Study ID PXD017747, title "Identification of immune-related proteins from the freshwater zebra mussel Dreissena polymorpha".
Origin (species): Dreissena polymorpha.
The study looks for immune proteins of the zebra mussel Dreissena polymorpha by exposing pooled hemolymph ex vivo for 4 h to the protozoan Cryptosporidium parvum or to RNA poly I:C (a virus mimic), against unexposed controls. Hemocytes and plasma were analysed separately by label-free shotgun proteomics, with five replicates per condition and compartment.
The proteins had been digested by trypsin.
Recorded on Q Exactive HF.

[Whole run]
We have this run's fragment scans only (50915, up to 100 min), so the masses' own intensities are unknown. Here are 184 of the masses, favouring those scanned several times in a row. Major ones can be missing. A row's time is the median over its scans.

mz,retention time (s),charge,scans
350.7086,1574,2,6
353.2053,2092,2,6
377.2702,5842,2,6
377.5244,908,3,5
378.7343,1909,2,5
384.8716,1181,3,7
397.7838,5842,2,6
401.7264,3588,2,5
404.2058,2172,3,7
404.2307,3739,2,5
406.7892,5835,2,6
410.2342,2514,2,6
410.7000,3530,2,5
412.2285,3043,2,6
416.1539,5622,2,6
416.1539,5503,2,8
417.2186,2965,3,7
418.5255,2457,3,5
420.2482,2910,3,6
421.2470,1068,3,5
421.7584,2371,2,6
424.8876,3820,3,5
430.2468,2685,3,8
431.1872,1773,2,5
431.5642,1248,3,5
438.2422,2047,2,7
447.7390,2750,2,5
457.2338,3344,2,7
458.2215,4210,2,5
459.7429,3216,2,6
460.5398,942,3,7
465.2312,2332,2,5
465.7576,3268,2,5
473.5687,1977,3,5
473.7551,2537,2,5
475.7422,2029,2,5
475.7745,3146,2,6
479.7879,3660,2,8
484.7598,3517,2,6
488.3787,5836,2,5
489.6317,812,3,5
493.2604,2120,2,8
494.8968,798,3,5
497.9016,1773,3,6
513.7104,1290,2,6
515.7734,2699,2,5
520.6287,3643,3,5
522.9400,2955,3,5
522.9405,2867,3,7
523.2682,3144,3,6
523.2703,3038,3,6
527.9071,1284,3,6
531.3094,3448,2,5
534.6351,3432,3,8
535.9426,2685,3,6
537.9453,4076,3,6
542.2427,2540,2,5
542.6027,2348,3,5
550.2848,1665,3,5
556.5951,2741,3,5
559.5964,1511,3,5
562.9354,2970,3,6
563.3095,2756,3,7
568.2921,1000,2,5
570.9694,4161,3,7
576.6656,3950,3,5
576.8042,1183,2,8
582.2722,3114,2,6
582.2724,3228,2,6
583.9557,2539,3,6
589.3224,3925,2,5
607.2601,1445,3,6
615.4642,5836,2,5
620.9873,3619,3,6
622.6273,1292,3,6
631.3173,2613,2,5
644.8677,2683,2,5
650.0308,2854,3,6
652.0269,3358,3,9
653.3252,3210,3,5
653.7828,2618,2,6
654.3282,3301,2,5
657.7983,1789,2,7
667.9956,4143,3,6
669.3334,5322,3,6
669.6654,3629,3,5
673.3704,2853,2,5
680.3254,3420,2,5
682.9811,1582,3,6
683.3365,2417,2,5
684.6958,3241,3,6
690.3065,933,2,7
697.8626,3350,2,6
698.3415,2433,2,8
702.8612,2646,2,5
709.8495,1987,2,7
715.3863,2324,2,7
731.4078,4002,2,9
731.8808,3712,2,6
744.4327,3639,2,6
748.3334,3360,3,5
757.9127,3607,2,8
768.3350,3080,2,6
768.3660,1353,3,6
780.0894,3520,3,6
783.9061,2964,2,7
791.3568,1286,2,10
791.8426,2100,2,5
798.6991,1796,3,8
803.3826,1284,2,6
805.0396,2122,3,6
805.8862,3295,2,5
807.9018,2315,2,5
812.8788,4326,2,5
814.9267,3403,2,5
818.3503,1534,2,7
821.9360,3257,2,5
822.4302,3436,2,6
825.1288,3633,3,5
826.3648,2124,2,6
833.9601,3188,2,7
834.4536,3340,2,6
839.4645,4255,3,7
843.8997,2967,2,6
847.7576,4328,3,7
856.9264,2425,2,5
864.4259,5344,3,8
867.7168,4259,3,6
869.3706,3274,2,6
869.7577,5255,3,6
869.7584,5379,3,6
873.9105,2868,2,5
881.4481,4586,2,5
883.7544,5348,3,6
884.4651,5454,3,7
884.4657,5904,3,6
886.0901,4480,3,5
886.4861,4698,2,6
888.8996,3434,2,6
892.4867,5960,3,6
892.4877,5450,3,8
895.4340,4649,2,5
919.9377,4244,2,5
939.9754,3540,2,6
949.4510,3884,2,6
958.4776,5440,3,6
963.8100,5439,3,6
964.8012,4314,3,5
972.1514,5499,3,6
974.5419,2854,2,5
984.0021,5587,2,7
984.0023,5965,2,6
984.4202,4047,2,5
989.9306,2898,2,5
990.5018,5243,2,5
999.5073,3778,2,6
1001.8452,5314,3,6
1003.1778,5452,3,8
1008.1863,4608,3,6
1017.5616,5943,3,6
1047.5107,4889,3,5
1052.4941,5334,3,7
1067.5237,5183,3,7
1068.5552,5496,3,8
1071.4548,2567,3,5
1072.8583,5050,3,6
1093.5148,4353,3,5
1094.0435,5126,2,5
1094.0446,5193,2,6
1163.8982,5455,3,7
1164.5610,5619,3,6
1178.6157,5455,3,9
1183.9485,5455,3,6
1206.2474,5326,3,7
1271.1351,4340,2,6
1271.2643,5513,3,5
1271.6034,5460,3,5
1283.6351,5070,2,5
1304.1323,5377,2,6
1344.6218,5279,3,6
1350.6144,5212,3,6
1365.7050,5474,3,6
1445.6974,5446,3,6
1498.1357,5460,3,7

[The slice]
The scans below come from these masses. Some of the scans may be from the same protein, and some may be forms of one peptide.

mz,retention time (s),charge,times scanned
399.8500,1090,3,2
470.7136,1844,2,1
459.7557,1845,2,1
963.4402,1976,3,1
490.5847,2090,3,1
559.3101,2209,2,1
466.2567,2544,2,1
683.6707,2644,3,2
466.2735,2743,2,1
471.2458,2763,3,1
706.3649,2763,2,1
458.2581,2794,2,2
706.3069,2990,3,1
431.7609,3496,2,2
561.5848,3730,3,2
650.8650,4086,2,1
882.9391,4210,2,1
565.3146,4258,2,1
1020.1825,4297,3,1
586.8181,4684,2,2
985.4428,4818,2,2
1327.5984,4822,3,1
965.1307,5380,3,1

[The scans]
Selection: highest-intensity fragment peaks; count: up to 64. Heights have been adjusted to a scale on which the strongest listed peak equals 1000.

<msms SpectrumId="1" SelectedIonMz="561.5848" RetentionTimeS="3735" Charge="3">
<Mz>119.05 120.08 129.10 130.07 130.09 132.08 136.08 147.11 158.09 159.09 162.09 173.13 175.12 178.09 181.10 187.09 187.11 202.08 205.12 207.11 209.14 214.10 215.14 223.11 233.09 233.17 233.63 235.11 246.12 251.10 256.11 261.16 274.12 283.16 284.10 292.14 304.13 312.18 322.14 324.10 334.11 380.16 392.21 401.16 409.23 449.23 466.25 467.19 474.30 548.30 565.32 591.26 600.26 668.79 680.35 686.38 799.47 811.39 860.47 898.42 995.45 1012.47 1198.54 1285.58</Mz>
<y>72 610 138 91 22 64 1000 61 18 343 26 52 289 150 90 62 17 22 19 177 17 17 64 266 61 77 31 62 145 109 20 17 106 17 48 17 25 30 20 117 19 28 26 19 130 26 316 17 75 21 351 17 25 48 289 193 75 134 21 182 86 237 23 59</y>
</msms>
Best match: YSFSWNSMDVGPHR
Certainty: 0.99
Source protein: alpha-L-fucosidase (DPMN_005268, A0A9D4MPY1)
Matched peaks:
immonium F	120.08
immonium Y	136.08
y(1)-NH3	158.09
immonium W	159.09
y(1)	175.12
internal NS	202.08
y(3)++	205.12
internal SF-CO	207.11
a(2)	223.11
b(2)-H2O	233.09
y(4)++	233.63
internal SF	235.11
internal SW-CO	246.12
b(2)	251.10
internal SW-H2O	256.11
internal SW	274.12
y(5)++	283.16
internal GPH	292.14
internal SFS-H2O	304.13
y(2)	312.18
internal SFS	322.14
internal SMD	334.11
b(3)-H2O	380.16
y(3)-NH3	392.21
y(3)	409.23
y(4)-NH3	449.23
y(4)	466.25
b(4)-H2O	467.19
y(5)-NH3	548.30
y(5)	565.32
y(10)-NH3++	591.26
y(6)	680.35
y(7)	811.39
y(8)	898.42
y(9)-NH3	995.45
y(9)	1012.47
y(10)	1198.54
y(11)	1285.58

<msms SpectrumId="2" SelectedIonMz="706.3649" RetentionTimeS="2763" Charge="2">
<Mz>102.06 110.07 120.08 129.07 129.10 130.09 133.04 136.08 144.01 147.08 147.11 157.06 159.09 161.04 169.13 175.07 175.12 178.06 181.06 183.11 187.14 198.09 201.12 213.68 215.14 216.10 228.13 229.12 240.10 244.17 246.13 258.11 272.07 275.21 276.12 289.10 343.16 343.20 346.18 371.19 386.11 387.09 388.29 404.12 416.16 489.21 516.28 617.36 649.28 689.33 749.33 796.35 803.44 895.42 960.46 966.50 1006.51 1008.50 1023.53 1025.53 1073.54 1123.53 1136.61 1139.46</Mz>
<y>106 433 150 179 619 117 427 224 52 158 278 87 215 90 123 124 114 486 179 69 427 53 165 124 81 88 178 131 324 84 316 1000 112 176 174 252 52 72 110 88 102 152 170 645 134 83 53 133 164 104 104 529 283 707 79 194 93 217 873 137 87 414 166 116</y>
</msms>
Best match: SSTIGYWNDLKK
Certainty: 0.99
Source protein: lysozyme (DPMN_110261, A0A9D4KBR2)
Matched peaks:
y(1)-H2O	129.10
y(1)-NH3	130.09
immonium Y	136.08
a(2)	147.08
y(1)	147.11
b(2)-H2O	157.06
immonium W	159.09
b(2)	175.07
b(3)-H2O	258.11
y(2)	275.21
b(3)	276.12
internal NDL	343.16
b(4)-H2O	371.19
y(3)	388.29
internal WND	416.16
y(5)	617.36
y(6)	803.44
y(7)	966.50
y(8)	1023.53
y(9)	1136.61

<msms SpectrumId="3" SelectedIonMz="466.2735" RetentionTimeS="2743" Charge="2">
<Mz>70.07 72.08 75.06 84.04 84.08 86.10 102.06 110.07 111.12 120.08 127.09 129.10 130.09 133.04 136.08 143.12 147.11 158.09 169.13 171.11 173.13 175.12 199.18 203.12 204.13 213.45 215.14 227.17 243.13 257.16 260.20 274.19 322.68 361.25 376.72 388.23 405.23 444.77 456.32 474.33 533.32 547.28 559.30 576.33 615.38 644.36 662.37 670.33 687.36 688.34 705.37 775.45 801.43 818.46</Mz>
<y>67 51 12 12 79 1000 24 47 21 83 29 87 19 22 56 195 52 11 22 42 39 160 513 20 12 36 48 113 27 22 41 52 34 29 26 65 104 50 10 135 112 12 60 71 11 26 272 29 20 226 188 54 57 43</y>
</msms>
Best match: LLEK[Carbamyl]MVR
Certainty: 0.90
Source protein: Short-chain collagen C4-like (DPMN_034599, A0A9D4M7T8)
Matched peaks:
immonium V	72.08
immonium E-H2O	84.04
immonium L/I	86.10
immonium E	102.06
y(1)-NH3	158.09
y(1)	175.12
a(2)	199.18
internal LE-CO	215.14
b(2)	227.17
internal LE	243.13
y(2)-NH3	257.16
y(2)	274.19
y(3)	405.23
y(4)-NH3	559.30
y(4)	576.33
y(5)-H2O	687.36
y(5)-NH3	688.34
y(5)	705.37
y(6)-NH3	801.43
y(6)	818.46

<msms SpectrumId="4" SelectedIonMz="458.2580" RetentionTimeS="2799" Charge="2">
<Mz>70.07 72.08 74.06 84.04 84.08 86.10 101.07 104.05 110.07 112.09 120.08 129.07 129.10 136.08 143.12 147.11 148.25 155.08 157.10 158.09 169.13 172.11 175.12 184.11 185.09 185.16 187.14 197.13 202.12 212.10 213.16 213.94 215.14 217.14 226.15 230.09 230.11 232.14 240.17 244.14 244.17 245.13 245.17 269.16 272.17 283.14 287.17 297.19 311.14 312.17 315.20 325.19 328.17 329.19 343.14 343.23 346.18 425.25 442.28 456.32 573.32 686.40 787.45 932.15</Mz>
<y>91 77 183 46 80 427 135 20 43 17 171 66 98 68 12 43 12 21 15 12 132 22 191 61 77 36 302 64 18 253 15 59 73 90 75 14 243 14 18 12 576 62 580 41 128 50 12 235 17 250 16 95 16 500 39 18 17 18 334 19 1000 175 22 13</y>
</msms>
Best match: GATIMIPGR
Certainty: 0.99
Source protein: Short-chain collagen C4-like (DPMN_034599, A0A9D4M7T8)
Matched peaks:
immonium P	70.07
immonium T	74.06
immonium L/I	86.10
a(2)	101.07
immonium M	104.05
immonium R-NH3	112.09
b(2)	129.07
internal PG	155.08
y(1)-NH3	158.09
y(1)	175.12
internal TI-CO	187.14
internal TI-H2O	197.13
a(3)	202.12
b(3)-H2O	212.10
internal TI	215.14
internal IM-CO	217.14
b(3)	230.11
y(2)	232.14
internal IM	245.13
y(3)-NH3	312.17
b(4)-H2O	325.19
internal TIM-H2O	328.17
y(3)	329.19
internal TIM	346.18
y(4)-NH3	425.25
y(4)	442.28
y(5)	573.32
y(6)	686.40
y(7)	787.45

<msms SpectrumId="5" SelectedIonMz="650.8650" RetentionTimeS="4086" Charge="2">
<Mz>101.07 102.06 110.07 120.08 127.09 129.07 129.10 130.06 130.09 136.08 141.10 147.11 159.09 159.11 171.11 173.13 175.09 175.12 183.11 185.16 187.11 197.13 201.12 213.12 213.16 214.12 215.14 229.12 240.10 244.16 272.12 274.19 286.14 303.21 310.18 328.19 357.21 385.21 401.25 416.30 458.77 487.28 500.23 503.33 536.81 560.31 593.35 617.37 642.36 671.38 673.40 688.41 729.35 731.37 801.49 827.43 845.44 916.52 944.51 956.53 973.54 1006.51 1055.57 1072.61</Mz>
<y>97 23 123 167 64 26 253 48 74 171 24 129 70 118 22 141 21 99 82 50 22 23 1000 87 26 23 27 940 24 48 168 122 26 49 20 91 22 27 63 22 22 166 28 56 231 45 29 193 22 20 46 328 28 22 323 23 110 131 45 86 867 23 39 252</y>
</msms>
Best match: DLVGDLANSIRK
Certainty: 0.99
Source protein: alpha-L-fucosidase (DPMN_005268, A0A9D4MPY1)
Matched peaks:
y(1)-H2O	129.10
y(1)-NH3	130.09
y(1)	147.11
internal LV-CO	185.16
a(2)	201.12
internal LV	213.16
b(2)	229.12
internal VGD	272.12
internal GDL	286.14
y(2)	303.21
b(3)-H2O	310.18
b(3)	328.19
a(4)	357.21
b(4)	385.21
y(7)++	401.25
y(3)	416.30
y(8)++	458.77
y(9)++	487.28
b(5)	500.23
y(4)	503.33
y(10)++	536.81
y(11)++	593.35
y(5)	617.37
prec-NH3++	642.36
y(6)-NH3	671.38
y(6)	688.41
y(7)	801.49
y(8)	916.52
y(9)	973.54
y(10)	1072.61

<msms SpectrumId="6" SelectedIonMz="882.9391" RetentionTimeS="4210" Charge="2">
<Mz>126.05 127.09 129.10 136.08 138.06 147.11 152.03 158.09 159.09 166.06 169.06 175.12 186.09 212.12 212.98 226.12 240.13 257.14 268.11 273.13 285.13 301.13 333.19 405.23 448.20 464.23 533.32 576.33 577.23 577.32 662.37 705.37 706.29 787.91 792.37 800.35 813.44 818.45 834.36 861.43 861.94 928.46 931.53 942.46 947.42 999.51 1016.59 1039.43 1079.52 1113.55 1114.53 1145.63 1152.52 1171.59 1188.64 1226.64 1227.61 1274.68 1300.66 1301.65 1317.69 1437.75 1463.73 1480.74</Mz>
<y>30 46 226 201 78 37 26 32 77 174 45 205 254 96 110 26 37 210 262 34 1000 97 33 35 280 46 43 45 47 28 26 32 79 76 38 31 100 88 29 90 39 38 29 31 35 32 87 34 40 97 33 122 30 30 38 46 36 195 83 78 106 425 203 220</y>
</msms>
Relative to scan 3, the neutral mass is about 833.33 Da heavier. Recurring here: that scan's y(1), y(3), y(4), y(5) and y(6).
Best match: FHYEEQLLEK[Carbamyl]MVR
Certainty: 0.85
Alternatives: anything else (prob. 0.15)
Source protein: Short-chain collagen C4-like (DPMN_034599, A0A9D4M7T8)
Matched peaks:
immonium Y	136.08
y(1)-NH3	158.09
y(1)	175.12
a(2)	257.14
internal HY-CO	273.13
b(2)	285.13
internal HY	301.13
y(3)	405.23
b(3)	448.20
y(4)	576.33
b(4)	577.23
y(5)	705.37
b(5)	706.29
y(6)	818.45
y(7)	931.53
b(7)	947.42
y(9)-NH3	1171.59
y(9)	1188.64
y(10)-NH3	1300.66
y(10)	1317.69
y(11)-NH3	1463.73
y(11)	1480.74

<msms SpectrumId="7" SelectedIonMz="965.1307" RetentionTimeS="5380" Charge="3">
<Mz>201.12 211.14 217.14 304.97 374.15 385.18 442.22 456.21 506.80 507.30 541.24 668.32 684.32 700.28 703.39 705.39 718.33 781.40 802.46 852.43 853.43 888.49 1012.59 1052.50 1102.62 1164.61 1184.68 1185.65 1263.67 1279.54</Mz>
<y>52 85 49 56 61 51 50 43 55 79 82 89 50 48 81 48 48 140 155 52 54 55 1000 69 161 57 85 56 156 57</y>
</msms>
Best match: unknown

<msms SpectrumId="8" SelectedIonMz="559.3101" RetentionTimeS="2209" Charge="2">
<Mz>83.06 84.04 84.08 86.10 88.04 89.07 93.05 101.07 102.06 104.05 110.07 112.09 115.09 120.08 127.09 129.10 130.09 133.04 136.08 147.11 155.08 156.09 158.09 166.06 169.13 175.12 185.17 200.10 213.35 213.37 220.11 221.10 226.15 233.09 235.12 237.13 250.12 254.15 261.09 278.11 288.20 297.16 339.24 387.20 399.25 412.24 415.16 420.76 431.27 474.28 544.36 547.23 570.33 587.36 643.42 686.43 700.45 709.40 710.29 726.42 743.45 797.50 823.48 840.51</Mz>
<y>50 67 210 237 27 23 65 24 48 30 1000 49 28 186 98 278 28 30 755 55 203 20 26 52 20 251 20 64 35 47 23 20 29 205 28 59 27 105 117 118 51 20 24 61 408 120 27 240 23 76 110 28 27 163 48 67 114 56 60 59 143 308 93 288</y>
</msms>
Best match: YNPGVLQK[Carbamyl]R
Certainty: 0.90
Source protein: alpha-L-fucosidase (DPMN_005268, A0A9D4MPY1)
Matched peaks:
immonium Q-NH3	84.04
immonium L/I	86.10
immonium Q	101.07
immonium R-NH3	112.09
immonium Y	136.08
y(1)-NH3	158.09
y(1)	175.12
a(2)	250.12
internal PGV	254.15
b(2)-NH3	261.09
b(2)	278.11
y(7)-NH3++	412.24
b(4)-NH3	415.16
y(7)++	420.76
y(3)	474.28
y(4)-NH3	570.33
y(4)	587.36
y(5)	686.43
y(6)-NH3	726.42
y(6)	743.45
y(7)-NH3	823.48
y(7)	840.51

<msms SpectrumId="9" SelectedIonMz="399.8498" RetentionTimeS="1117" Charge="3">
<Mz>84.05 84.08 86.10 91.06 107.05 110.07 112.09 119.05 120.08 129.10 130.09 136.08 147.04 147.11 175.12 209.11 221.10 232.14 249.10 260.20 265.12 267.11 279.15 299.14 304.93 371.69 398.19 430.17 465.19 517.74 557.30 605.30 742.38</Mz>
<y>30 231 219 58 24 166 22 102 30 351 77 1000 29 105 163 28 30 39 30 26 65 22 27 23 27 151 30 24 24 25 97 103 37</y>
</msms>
Best match: YYEHAC[Carbamidomethyl]NIK
Certainty: 0.90
Source protein: Secreted protein (DPMN_036256, A0A9D4RLB0)
Matched peaks:
immonium E-H2O	84.05
immonium K-NH3	84.08
immonium L/I	86.10
immonium H	110.07
y(1)-H2O	129.10
y(1)-NH3	130.09
immonium Y	136.08
y(1)	147.11
internal HA	209.11
internal EH-H2O	249.10
y(2)	260.20
internal EH	267.11
a(2)	299.14
y(6)++	371.69
internal YEH	430.17
y(8)++	517.74
y(5)	605.30
y(6)	742.38

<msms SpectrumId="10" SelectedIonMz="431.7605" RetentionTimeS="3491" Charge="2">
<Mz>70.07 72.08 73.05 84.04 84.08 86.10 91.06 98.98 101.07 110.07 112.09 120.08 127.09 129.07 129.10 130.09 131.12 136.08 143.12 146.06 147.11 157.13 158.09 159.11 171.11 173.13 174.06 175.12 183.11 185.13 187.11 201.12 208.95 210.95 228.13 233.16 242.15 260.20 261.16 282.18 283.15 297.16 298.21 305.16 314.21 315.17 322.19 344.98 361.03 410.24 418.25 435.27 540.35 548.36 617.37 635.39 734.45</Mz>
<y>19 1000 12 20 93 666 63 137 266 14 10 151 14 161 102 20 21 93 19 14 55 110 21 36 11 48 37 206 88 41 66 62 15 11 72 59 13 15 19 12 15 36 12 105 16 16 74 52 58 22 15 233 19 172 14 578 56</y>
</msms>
Best match: LNSLFIR
Certainty: 0.60
Alternatives: anything else (prob. 0.40)
Matched peaks:
immonium L/I	86.10
immonium R-NH3	112.09
immonium F	120.08
y(1)-NH3	158.09
internal SL-CO	173.13
y(1)	175.12
internal SL-H2O	183.11
internal SL	201.12
b(2)	228.13
internal LF-CO	233.16
internal LF	261.16
b(3)-H2O	297.16
b(3)	315.17
b(4)-H2O	410.24
y(3)-NH3	418.25
y(3)	435.27
y(4)	548.36
y(5)	635.39

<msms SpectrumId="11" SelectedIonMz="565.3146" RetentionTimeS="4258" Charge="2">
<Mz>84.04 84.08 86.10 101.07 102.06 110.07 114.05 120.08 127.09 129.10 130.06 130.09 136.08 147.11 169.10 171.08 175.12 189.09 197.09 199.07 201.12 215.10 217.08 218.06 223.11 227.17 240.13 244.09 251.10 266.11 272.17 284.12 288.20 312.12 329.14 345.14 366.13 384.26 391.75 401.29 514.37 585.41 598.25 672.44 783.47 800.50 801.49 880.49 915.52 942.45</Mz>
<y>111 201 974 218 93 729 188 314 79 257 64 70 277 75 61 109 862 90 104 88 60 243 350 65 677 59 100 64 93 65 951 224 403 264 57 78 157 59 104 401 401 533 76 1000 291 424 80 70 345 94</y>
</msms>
Best match: [Acetyl]-ATDQSALLLR
Certainty: 0.99
Source protein: E2 ubiquitin-conjugating enzyme (DPMN_015025, A0A9D4NAT7)
Matched peaks:
immonium Q-NH3	84.04
immonium L/I	86.10
immonium Q	101.07
b(1)	114.05
y(1)	175.12
internal TD-CO	189.09
b(2)-H2O	197.09
internal TD-H2O	199.07
b(2)	215.10
internal TD	217.08
internal LL	227.17
internal DQ	244.09
y(2)	288.20
b(3)-H2O	312.12
internal TDQ	345.14
y(3)-NH3	384.26
y(7)-H2O++	391.75
y(3)	401.29
y(4)	514.37
y(5)	585.41
b(6)-H2O	598.25
y(6)	672.44
y(7)-NH3	783.47
y(7)	800.50
y(8)	915.52

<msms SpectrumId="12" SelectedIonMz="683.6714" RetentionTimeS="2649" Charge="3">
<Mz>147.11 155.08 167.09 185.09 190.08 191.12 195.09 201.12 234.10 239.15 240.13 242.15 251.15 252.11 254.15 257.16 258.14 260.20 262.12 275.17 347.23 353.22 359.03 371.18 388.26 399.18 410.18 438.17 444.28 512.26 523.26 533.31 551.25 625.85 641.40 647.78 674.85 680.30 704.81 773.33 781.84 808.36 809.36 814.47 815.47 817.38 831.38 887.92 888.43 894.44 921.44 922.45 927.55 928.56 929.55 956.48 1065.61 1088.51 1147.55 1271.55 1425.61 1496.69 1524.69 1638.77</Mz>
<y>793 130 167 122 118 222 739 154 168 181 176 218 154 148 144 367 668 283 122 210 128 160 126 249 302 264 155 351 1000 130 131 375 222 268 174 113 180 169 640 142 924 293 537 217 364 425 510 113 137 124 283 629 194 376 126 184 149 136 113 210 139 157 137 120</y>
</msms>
Best match: HGGFLTC[Carbamidomethyl]SDRYNPGVLQK
Certainty: 0.99
Source protein: alpha-L-fucosidase (DPMN_005268, A0A9D4MPY1)
Matched peaks:
y(1)	147.11
a(2)	167.09
b(2)	195.09
b(3)-H2O	234.10
b(3)	252.11
internal PGV	254.15
y(2)-H2O	257.16
y(2)-NH3	258.14
internal GGF	262.12
y(2)	275.17
a(4)	371.18
y(3)	388.26
b(4)	399.18
b(5)	512.26
y(6)	641.40
b(11)++	647.78
b(12)++	704.81
b(7)	773.33
b(14)++	781.84
b(15)++	831.38
b(16)++	887.92
y(17)++	956.48

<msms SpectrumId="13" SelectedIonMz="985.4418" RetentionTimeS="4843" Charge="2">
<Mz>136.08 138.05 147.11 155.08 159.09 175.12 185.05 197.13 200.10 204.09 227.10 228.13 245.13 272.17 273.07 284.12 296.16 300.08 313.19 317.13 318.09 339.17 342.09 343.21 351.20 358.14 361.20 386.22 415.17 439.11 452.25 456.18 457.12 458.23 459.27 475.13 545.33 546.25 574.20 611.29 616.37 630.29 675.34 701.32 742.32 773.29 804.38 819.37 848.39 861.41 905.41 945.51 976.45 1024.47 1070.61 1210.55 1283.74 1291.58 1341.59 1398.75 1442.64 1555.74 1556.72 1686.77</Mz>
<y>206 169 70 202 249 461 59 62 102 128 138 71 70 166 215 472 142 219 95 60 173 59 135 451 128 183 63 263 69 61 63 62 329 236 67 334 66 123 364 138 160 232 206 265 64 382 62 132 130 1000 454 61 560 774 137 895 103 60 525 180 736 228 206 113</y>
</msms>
Best match: GPEMLTMW[Oxidation]FGESEANVR
Certainty: 0.90
Alternatives: GPEMLTM[Oxidation]WFGESEANVR (prob. 0.10)
Source protein: ATPase AAA-type core domain-containing protein (DPMN_084470, A0A9D3YDV8)
Matched peaks under the best match:
b(2)	155.08
immonium W	159.09
y(1)	175.12
internal PE	227.10
internal ML	245.13
b(3)	284.12
internal PEM	358.14
b(4)	415.17
y(4)	459.27
b(6)-H2O	611.29
y(6)	675.34
b(7)-H2O	742.32
y(7)	804.38
y(8)	861.41
y(10)	1210.55
y(11)	1341.59
y(12)	1442.64
y(14)	1686.77

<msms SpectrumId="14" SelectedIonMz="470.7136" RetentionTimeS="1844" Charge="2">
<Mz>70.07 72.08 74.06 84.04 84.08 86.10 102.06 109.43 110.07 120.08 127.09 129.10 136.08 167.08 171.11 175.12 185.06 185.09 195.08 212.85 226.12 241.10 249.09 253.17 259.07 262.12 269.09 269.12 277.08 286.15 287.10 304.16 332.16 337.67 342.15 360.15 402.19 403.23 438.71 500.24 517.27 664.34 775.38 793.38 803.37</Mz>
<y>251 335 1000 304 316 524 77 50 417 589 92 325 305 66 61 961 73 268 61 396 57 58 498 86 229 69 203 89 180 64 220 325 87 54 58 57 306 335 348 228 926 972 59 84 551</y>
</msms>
Best match: M[Oxidation]EFNVER
Certainty: 0.99
Source protein: Short-chain collagen C4-like (DPMN_034599, A0A9D4M7T8)
Matched peaks:
immonium V	72.08
immonium E-H2O	84.04
immonium E	102.06
immonium F	120.08
y(1)	175.12
a(2)	249.09
b(2)-H2O	259.07
internal FN	262.12
b(2)	277.08
y(2)-H2O	286.15
y(2)	304.16
b(3)-CH4SO	360.15
y(3)	403.23
prec-CH4SO++	438.71
y(4)-NH3	500.24
y(4)	517.27
y(5)	664.34
y(6)-H2O	775.38
y(6)	793.38

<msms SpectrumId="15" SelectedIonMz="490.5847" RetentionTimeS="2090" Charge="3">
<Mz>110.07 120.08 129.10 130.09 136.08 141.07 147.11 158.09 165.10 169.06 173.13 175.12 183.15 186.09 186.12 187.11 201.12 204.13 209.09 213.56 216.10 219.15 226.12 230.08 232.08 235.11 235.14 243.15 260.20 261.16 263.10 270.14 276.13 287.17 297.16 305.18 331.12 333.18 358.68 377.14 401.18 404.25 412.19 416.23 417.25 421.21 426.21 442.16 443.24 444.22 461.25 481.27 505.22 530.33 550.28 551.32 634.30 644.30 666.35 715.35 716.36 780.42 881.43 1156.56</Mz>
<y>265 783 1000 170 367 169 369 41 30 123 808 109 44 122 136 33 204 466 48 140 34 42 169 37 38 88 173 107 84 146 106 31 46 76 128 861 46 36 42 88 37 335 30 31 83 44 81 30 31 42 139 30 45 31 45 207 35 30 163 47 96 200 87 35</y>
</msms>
Best match: ANKFQTNDFVTGK
Certainty: 0.99
Source protein: alpha-L-fucosidase (DPMN_005268, A0A9D4MPY1)
Matched peaks:
immonium F	120.08
y(1)-H2O	129.10
y(1)-NH3	130.09
y(1)	147.11
a(2)	158.09
b(2)-NH3	169.06
internal VT-CO	173.13
b(2)	186.09
y(2)-H2O	186.12
y(2)-NH3	187.11
internal VT	201.12
y(2)	204.13
internal TN	216.10
internal ND	230.08
internal DF-CO	235.11
internal NK	243.15
internal DF	263.10
internal FQ	276.13
y(3)-H2O	287.17
b(3)-NH3	297.16
y(3)	305.18
internal TND	331.12
internal NDF	377.14
y(4)	404.25
b(4)-H2O	443.24
b(4)-NH3	444.22
b(4)	461.25
y(5)	551.32
y(6)	666.35
y(8)	881.43
y(10)	1156.56

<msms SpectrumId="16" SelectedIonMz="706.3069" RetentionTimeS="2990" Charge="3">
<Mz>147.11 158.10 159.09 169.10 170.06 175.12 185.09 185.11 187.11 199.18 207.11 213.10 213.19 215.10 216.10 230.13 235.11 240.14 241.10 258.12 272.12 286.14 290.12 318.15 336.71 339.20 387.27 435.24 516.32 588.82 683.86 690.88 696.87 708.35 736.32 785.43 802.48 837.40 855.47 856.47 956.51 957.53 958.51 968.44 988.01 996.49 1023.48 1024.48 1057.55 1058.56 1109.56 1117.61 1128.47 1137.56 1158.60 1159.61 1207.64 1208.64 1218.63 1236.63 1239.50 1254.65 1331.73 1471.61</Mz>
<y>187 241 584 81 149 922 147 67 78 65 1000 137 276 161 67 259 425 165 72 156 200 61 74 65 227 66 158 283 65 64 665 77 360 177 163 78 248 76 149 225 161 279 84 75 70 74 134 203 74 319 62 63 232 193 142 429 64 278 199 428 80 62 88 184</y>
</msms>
Best match: WATGMVSQQC[Carbamidomethyl]MEC[Carbamidomethyl]IC[Carbamidomethyl]KK
Certainty: 0.99
Source protein: lysozyme (DPMN_110261, A0A9D4KBR2)
Matched peaks:
y(1)	147.11
immonium W	159.09
a(2)	230.13
b(2)	258.12
y(3)	435.24
y(5)	708.35
y(11)++	736.32
y(6)	837.40
y(7)	968.44
y(8)	1128.47
y(9)-NH3	1239.50
y(11)	1471.61

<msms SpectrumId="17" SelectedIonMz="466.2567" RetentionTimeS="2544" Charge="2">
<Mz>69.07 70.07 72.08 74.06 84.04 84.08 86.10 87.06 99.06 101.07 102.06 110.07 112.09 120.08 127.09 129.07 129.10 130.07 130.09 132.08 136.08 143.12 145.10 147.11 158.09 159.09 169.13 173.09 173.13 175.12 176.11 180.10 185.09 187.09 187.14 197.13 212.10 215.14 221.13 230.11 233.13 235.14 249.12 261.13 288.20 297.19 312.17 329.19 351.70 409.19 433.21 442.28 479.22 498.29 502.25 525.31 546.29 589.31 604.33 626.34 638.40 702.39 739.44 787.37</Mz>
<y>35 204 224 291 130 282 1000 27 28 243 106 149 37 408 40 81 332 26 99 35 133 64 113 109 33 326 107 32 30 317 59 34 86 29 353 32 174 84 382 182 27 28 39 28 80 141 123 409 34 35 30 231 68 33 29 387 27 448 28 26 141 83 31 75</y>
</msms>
Compared with scan 4, this peptide measures about 16.00 Da heavier. The peaks in common include scan 4's b(2), b(3), y(1), y(3) and y(4). Moved by the same mass: scan 4's y(5) to 589.31, y(6) to 702.39.
Best match: GATIM[Oxidation]IPGR
Certainty: 0.99
Source protein: Short-chain collagen C4-like (DPMN_034599, A0A9D4M7T8)
Matched peaks:
immonium P	70.07
immonium T	74.06
immonium L/I	86.10
a(2)	101.07
immonium R-NH3	112.09
b(2)	129.07
y(1)-NH3	158.09
y(1)	175.12
b(3)-H2O	212.10
b(3)	230.11
y(3)-NH3	312.17
y(3)	329.19
y(6)++	351.70
y(4)	442.28
y(5)-CH4SO	525.31
y(5)	589.31
y(6)	702.39

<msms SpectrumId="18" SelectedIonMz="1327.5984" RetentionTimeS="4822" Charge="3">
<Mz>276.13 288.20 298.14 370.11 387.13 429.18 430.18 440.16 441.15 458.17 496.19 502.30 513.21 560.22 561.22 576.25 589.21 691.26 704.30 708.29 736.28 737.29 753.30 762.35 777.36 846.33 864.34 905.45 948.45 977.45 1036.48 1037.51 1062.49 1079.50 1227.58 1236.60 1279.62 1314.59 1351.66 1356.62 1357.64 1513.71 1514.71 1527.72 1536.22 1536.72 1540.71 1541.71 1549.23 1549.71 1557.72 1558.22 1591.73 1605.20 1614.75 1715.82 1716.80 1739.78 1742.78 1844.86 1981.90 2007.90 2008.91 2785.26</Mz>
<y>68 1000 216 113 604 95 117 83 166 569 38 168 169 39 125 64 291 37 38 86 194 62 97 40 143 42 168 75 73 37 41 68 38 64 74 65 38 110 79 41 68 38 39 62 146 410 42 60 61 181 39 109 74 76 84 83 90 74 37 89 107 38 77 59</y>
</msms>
Best match: not identified

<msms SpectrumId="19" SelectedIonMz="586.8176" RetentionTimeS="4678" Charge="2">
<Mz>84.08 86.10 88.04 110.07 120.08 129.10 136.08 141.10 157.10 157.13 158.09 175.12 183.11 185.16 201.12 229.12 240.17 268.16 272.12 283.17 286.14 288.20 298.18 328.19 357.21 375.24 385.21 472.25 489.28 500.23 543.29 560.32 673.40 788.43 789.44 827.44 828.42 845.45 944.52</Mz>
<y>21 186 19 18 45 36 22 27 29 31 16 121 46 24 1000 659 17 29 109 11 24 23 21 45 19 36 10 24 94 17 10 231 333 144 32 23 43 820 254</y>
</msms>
Against scan 5, this peptide measures about 128.09 Da lighter. Recurring here: that scan's b(2), b(3), b(4) and b(5). Moved by the same mass: that scan's y(2) to 175.12 (y(1) here), y(3) to 288.20 (y(2) here), y(4) to 375.24 (y(3) here), y(5) to 489.28 (y(4) here), y(6) to 560.32 (y(5) here).
Best match: DLVGDLANSIR
Certainty: 0.99
Source protein: alpha-L-fucosidase (DPMN_005268, A0A9D4MPY1)
Matched peaks:
immonium L/I	86.10
a(1)	88.04
internal VG-CO	129.10
internal VG	157.10
y(1)-NH3	158.09
y(1)	175.12
a(2)	201.12
b(2)	229.12
internal VGD	272.12
internal GDL	286.14
y(2)	288.20
b(3)	328.19
a(4)	357.21
y(3)	375.24
b(4)	385.21
y(4)-NH3	472.25
y(4)	489.28
b(5)	500.23
y(5)-NH3	543.29
y(5)	560.32
y(6)	673.40
y(7)	788.43
y(8)-H2O	827.44
y(8)-NH3	828.42
y(8)	845.45
y(9)	944.52

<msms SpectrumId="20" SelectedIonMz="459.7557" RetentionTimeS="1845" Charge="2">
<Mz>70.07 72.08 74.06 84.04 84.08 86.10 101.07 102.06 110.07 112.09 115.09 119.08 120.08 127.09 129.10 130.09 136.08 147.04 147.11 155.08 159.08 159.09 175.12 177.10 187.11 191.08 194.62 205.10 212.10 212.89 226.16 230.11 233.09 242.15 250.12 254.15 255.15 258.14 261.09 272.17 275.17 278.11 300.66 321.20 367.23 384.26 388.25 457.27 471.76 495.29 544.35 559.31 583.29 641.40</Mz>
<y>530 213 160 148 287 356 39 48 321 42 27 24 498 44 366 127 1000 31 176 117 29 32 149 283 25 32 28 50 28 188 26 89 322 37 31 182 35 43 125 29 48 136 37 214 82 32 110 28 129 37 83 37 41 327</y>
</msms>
Compared with scan 12, the neutral mass is about 1130.50 Da lighter. Recurring here: scan 12's y(1), y(2), y(3) and y(6).
Best match: YNPGVLQK
Certainty: 0.95
Source protein: alpha-L-fucosidase (DPMN_005268, A0A9D4MPY1)
Matched peaks:
immonium P	70.07
immonium V	72.08
immonium Q-NH3	84.04
immonium K-NH3	84.08
immonium L/I	86.10
immonium Q	101.07
internal PG-CO	127.09
y(1)-H2O	129.10
y(1)-NH3	130.09
immonium Y	136.08
y(1)	147.11
internal PG	155.08
internal NP	212.10
internal LQ	242.15
a(2)	250.12
internal PGV	254.15
y(2)-NH3	258.14
b(2)-NH3	261.09
y(2)	275.17
b(2)	278.11
y(6)++	321.20
internal PGVL	367.23
y(3)	388.25
internal PGVLQ	495.29
y(5)	544.35
y(6)	641.40

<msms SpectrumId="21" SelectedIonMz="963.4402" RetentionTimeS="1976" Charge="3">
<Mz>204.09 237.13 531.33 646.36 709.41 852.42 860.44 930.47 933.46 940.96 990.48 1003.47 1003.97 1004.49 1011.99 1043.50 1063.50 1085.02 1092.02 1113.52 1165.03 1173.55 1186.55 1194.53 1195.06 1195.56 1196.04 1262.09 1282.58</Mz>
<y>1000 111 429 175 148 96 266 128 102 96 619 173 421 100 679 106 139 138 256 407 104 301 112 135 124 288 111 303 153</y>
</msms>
Best match: unidentified

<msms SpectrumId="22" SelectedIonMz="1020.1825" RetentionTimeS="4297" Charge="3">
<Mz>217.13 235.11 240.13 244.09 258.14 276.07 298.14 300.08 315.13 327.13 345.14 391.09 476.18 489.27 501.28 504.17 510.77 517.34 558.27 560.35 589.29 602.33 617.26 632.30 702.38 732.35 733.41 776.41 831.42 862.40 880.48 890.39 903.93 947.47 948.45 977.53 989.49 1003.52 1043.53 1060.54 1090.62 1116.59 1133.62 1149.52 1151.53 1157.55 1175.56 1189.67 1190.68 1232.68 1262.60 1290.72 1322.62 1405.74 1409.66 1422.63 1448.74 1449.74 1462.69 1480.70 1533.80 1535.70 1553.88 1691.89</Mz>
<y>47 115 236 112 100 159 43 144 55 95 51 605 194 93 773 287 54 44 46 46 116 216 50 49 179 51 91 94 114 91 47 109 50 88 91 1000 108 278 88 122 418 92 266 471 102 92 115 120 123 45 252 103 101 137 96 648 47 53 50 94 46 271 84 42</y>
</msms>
Best match: no reliable match

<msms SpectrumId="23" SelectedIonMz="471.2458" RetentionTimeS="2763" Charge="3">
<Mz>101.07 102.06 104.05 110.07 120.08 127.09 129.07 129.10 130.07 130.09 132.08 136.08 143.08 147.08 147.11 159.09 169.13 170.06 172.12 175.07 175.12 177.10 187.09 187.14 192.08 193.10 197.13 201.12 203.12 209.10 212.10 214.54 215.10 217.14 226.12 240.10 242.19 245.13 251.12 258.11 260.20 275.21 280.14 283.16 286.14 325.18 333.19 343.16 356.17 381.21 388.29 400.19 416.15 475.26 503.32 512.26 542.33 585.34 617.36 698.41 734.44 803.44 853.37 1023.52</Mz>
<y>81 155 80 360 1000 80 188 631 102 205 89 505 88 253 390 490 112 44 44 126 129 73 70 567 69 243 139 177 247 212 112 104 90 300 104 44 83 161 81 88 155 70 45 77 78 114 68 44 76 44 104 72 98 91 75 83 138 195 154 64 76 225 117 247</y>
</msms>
Same neutral mass as scan 2, at another charge and at about the same time. Recurring here: scan 2's b(2), y(1), y(2), y(3), y(5), y(6) and y(8).
Best match: SSTIGYWNDLKK
Certainty: 0.99
Source protein: lysozyme (DPMN_110261, A0A9D4KBR2)
Matched peaks:
y(1)-H2O	129.10
y(1)-NH3	130.09
immonium Y	136.08
a(2)	147.08
y(1)	147.11
immonium W	159.09
b(2)	175.07
b(3)-H2O	258.11
y(2)	275.21
internal NDL	343.16
y(3)	388.29
internal WND	416.15
y(4)	503.32
y(8)++	512.26
y(5)	617.36
y(6)	803.44
y(8)	1023.52

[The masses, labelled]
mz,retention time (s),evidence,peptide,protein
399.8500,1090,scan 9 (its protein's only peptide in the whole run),YYEHAC[Carbamidomethyl]NIK,Secreted protein (A0A9D4RLB0) (rests on one peptide)
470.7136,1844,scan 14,M[Oxidation]EFNVER,Short-chain collagen C4-like (A0A9D4M7T8)
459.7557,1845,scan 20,YNPGVLQK,alpha-L-fucosidase (A0A9D4MPY1)
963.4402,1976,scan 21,not assigned,-
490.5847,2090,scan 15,ANKFQTNDFVTGK,alpha-L-fucosidase (A0A9D4MPY1)
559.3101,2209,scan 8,YNPGVLQK[Carbamyl]R,alpha-L-fucosidase (A0A9D4MPY1)
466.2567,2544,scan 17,GATIM[Oxidation]IPGR,Short-chain collagen C4-like (A0A9D4M7T8)
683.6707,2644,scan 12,HGGFLTC[Carbamidomethyl]SDRYNPGVLQK,alpha-L-fucosidase (A0A9D4MPY1)
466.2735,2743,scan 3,LLEK[Carbamyl]MVR,Short-chain collagen C4-like (A0A9D4M7T8)
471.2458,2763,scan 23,SSTIGYWNDLKK,lysozyme (A0A9D4KBR2)
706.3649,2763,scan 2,SSTIGYWNDLKK,lysozyme (A0A9D4KBR2)
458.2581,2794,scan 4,GATIMIPGR,Short-chain collagen C4-like (A0A9D4M7T8)
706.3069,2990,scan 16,WATGMVSQQC[Carbamidomethyl]MEC[Carbamidomethyl]IC[Carbamidomethyl]KK,lysozyme (A0A9D4KBR2)
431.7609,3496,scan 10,LNSLFIR (uncertain),-
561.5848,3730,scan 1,YSFSWNSMDVGPHR,alpha-L-fucosidase (A0A9D4MPY1)
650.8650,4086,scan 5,DLVGDLANSIRK,alpha-L-fucosidase (A0A9D4MPY1)
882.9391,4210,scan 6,FHYEEQLLEK[Carbamyl]MVR,Short-chain collagen C4-like (A0A9D4M7T8)
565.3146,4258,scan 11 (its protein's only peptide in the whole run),[Acetyl]-ATDQSALLLR,E2 ubiquitin-conjugating enzyme (A0A9D4NAT7) (rests on one peptide)
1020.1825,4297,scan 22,not assigned,-
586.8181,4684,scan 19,DLVGDLANSIR,alpha-L-fucosidase (A0A9D4MPY1)
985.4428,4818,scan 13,GPEMLTMW[Oxidation]FGESEANVR (site uncertain),ATPase AAA-type core domain-containing protein (A0A9D3YDV8)
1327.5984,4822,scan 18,not assigned,-
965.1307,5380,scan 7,not assigned,-

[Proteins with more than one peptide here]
- Scans 1, 5, 8, 12, 15, 19 and 20: 7 peptides of alpha-L-fucosidase (DPMN_005268, A0A9D4MPY1). These scans cover residues 121-146, 171-183 and 246-264 of its 302 residues.
- Scans 2, 16 and 23: 2 peptides of lysozyme (DPMN_110261, A0A9D4KBR2). These scans cover residues 28-44 and 132-143 of its 151 residues.
- Scans 3, 4, 6, 14 and 17: 4 peptides of Short-chain collagen C4-like (DPMN_034599, A0A9D4M7T8). These scans cover residues 31-50 and 169-177 of its 258 residues.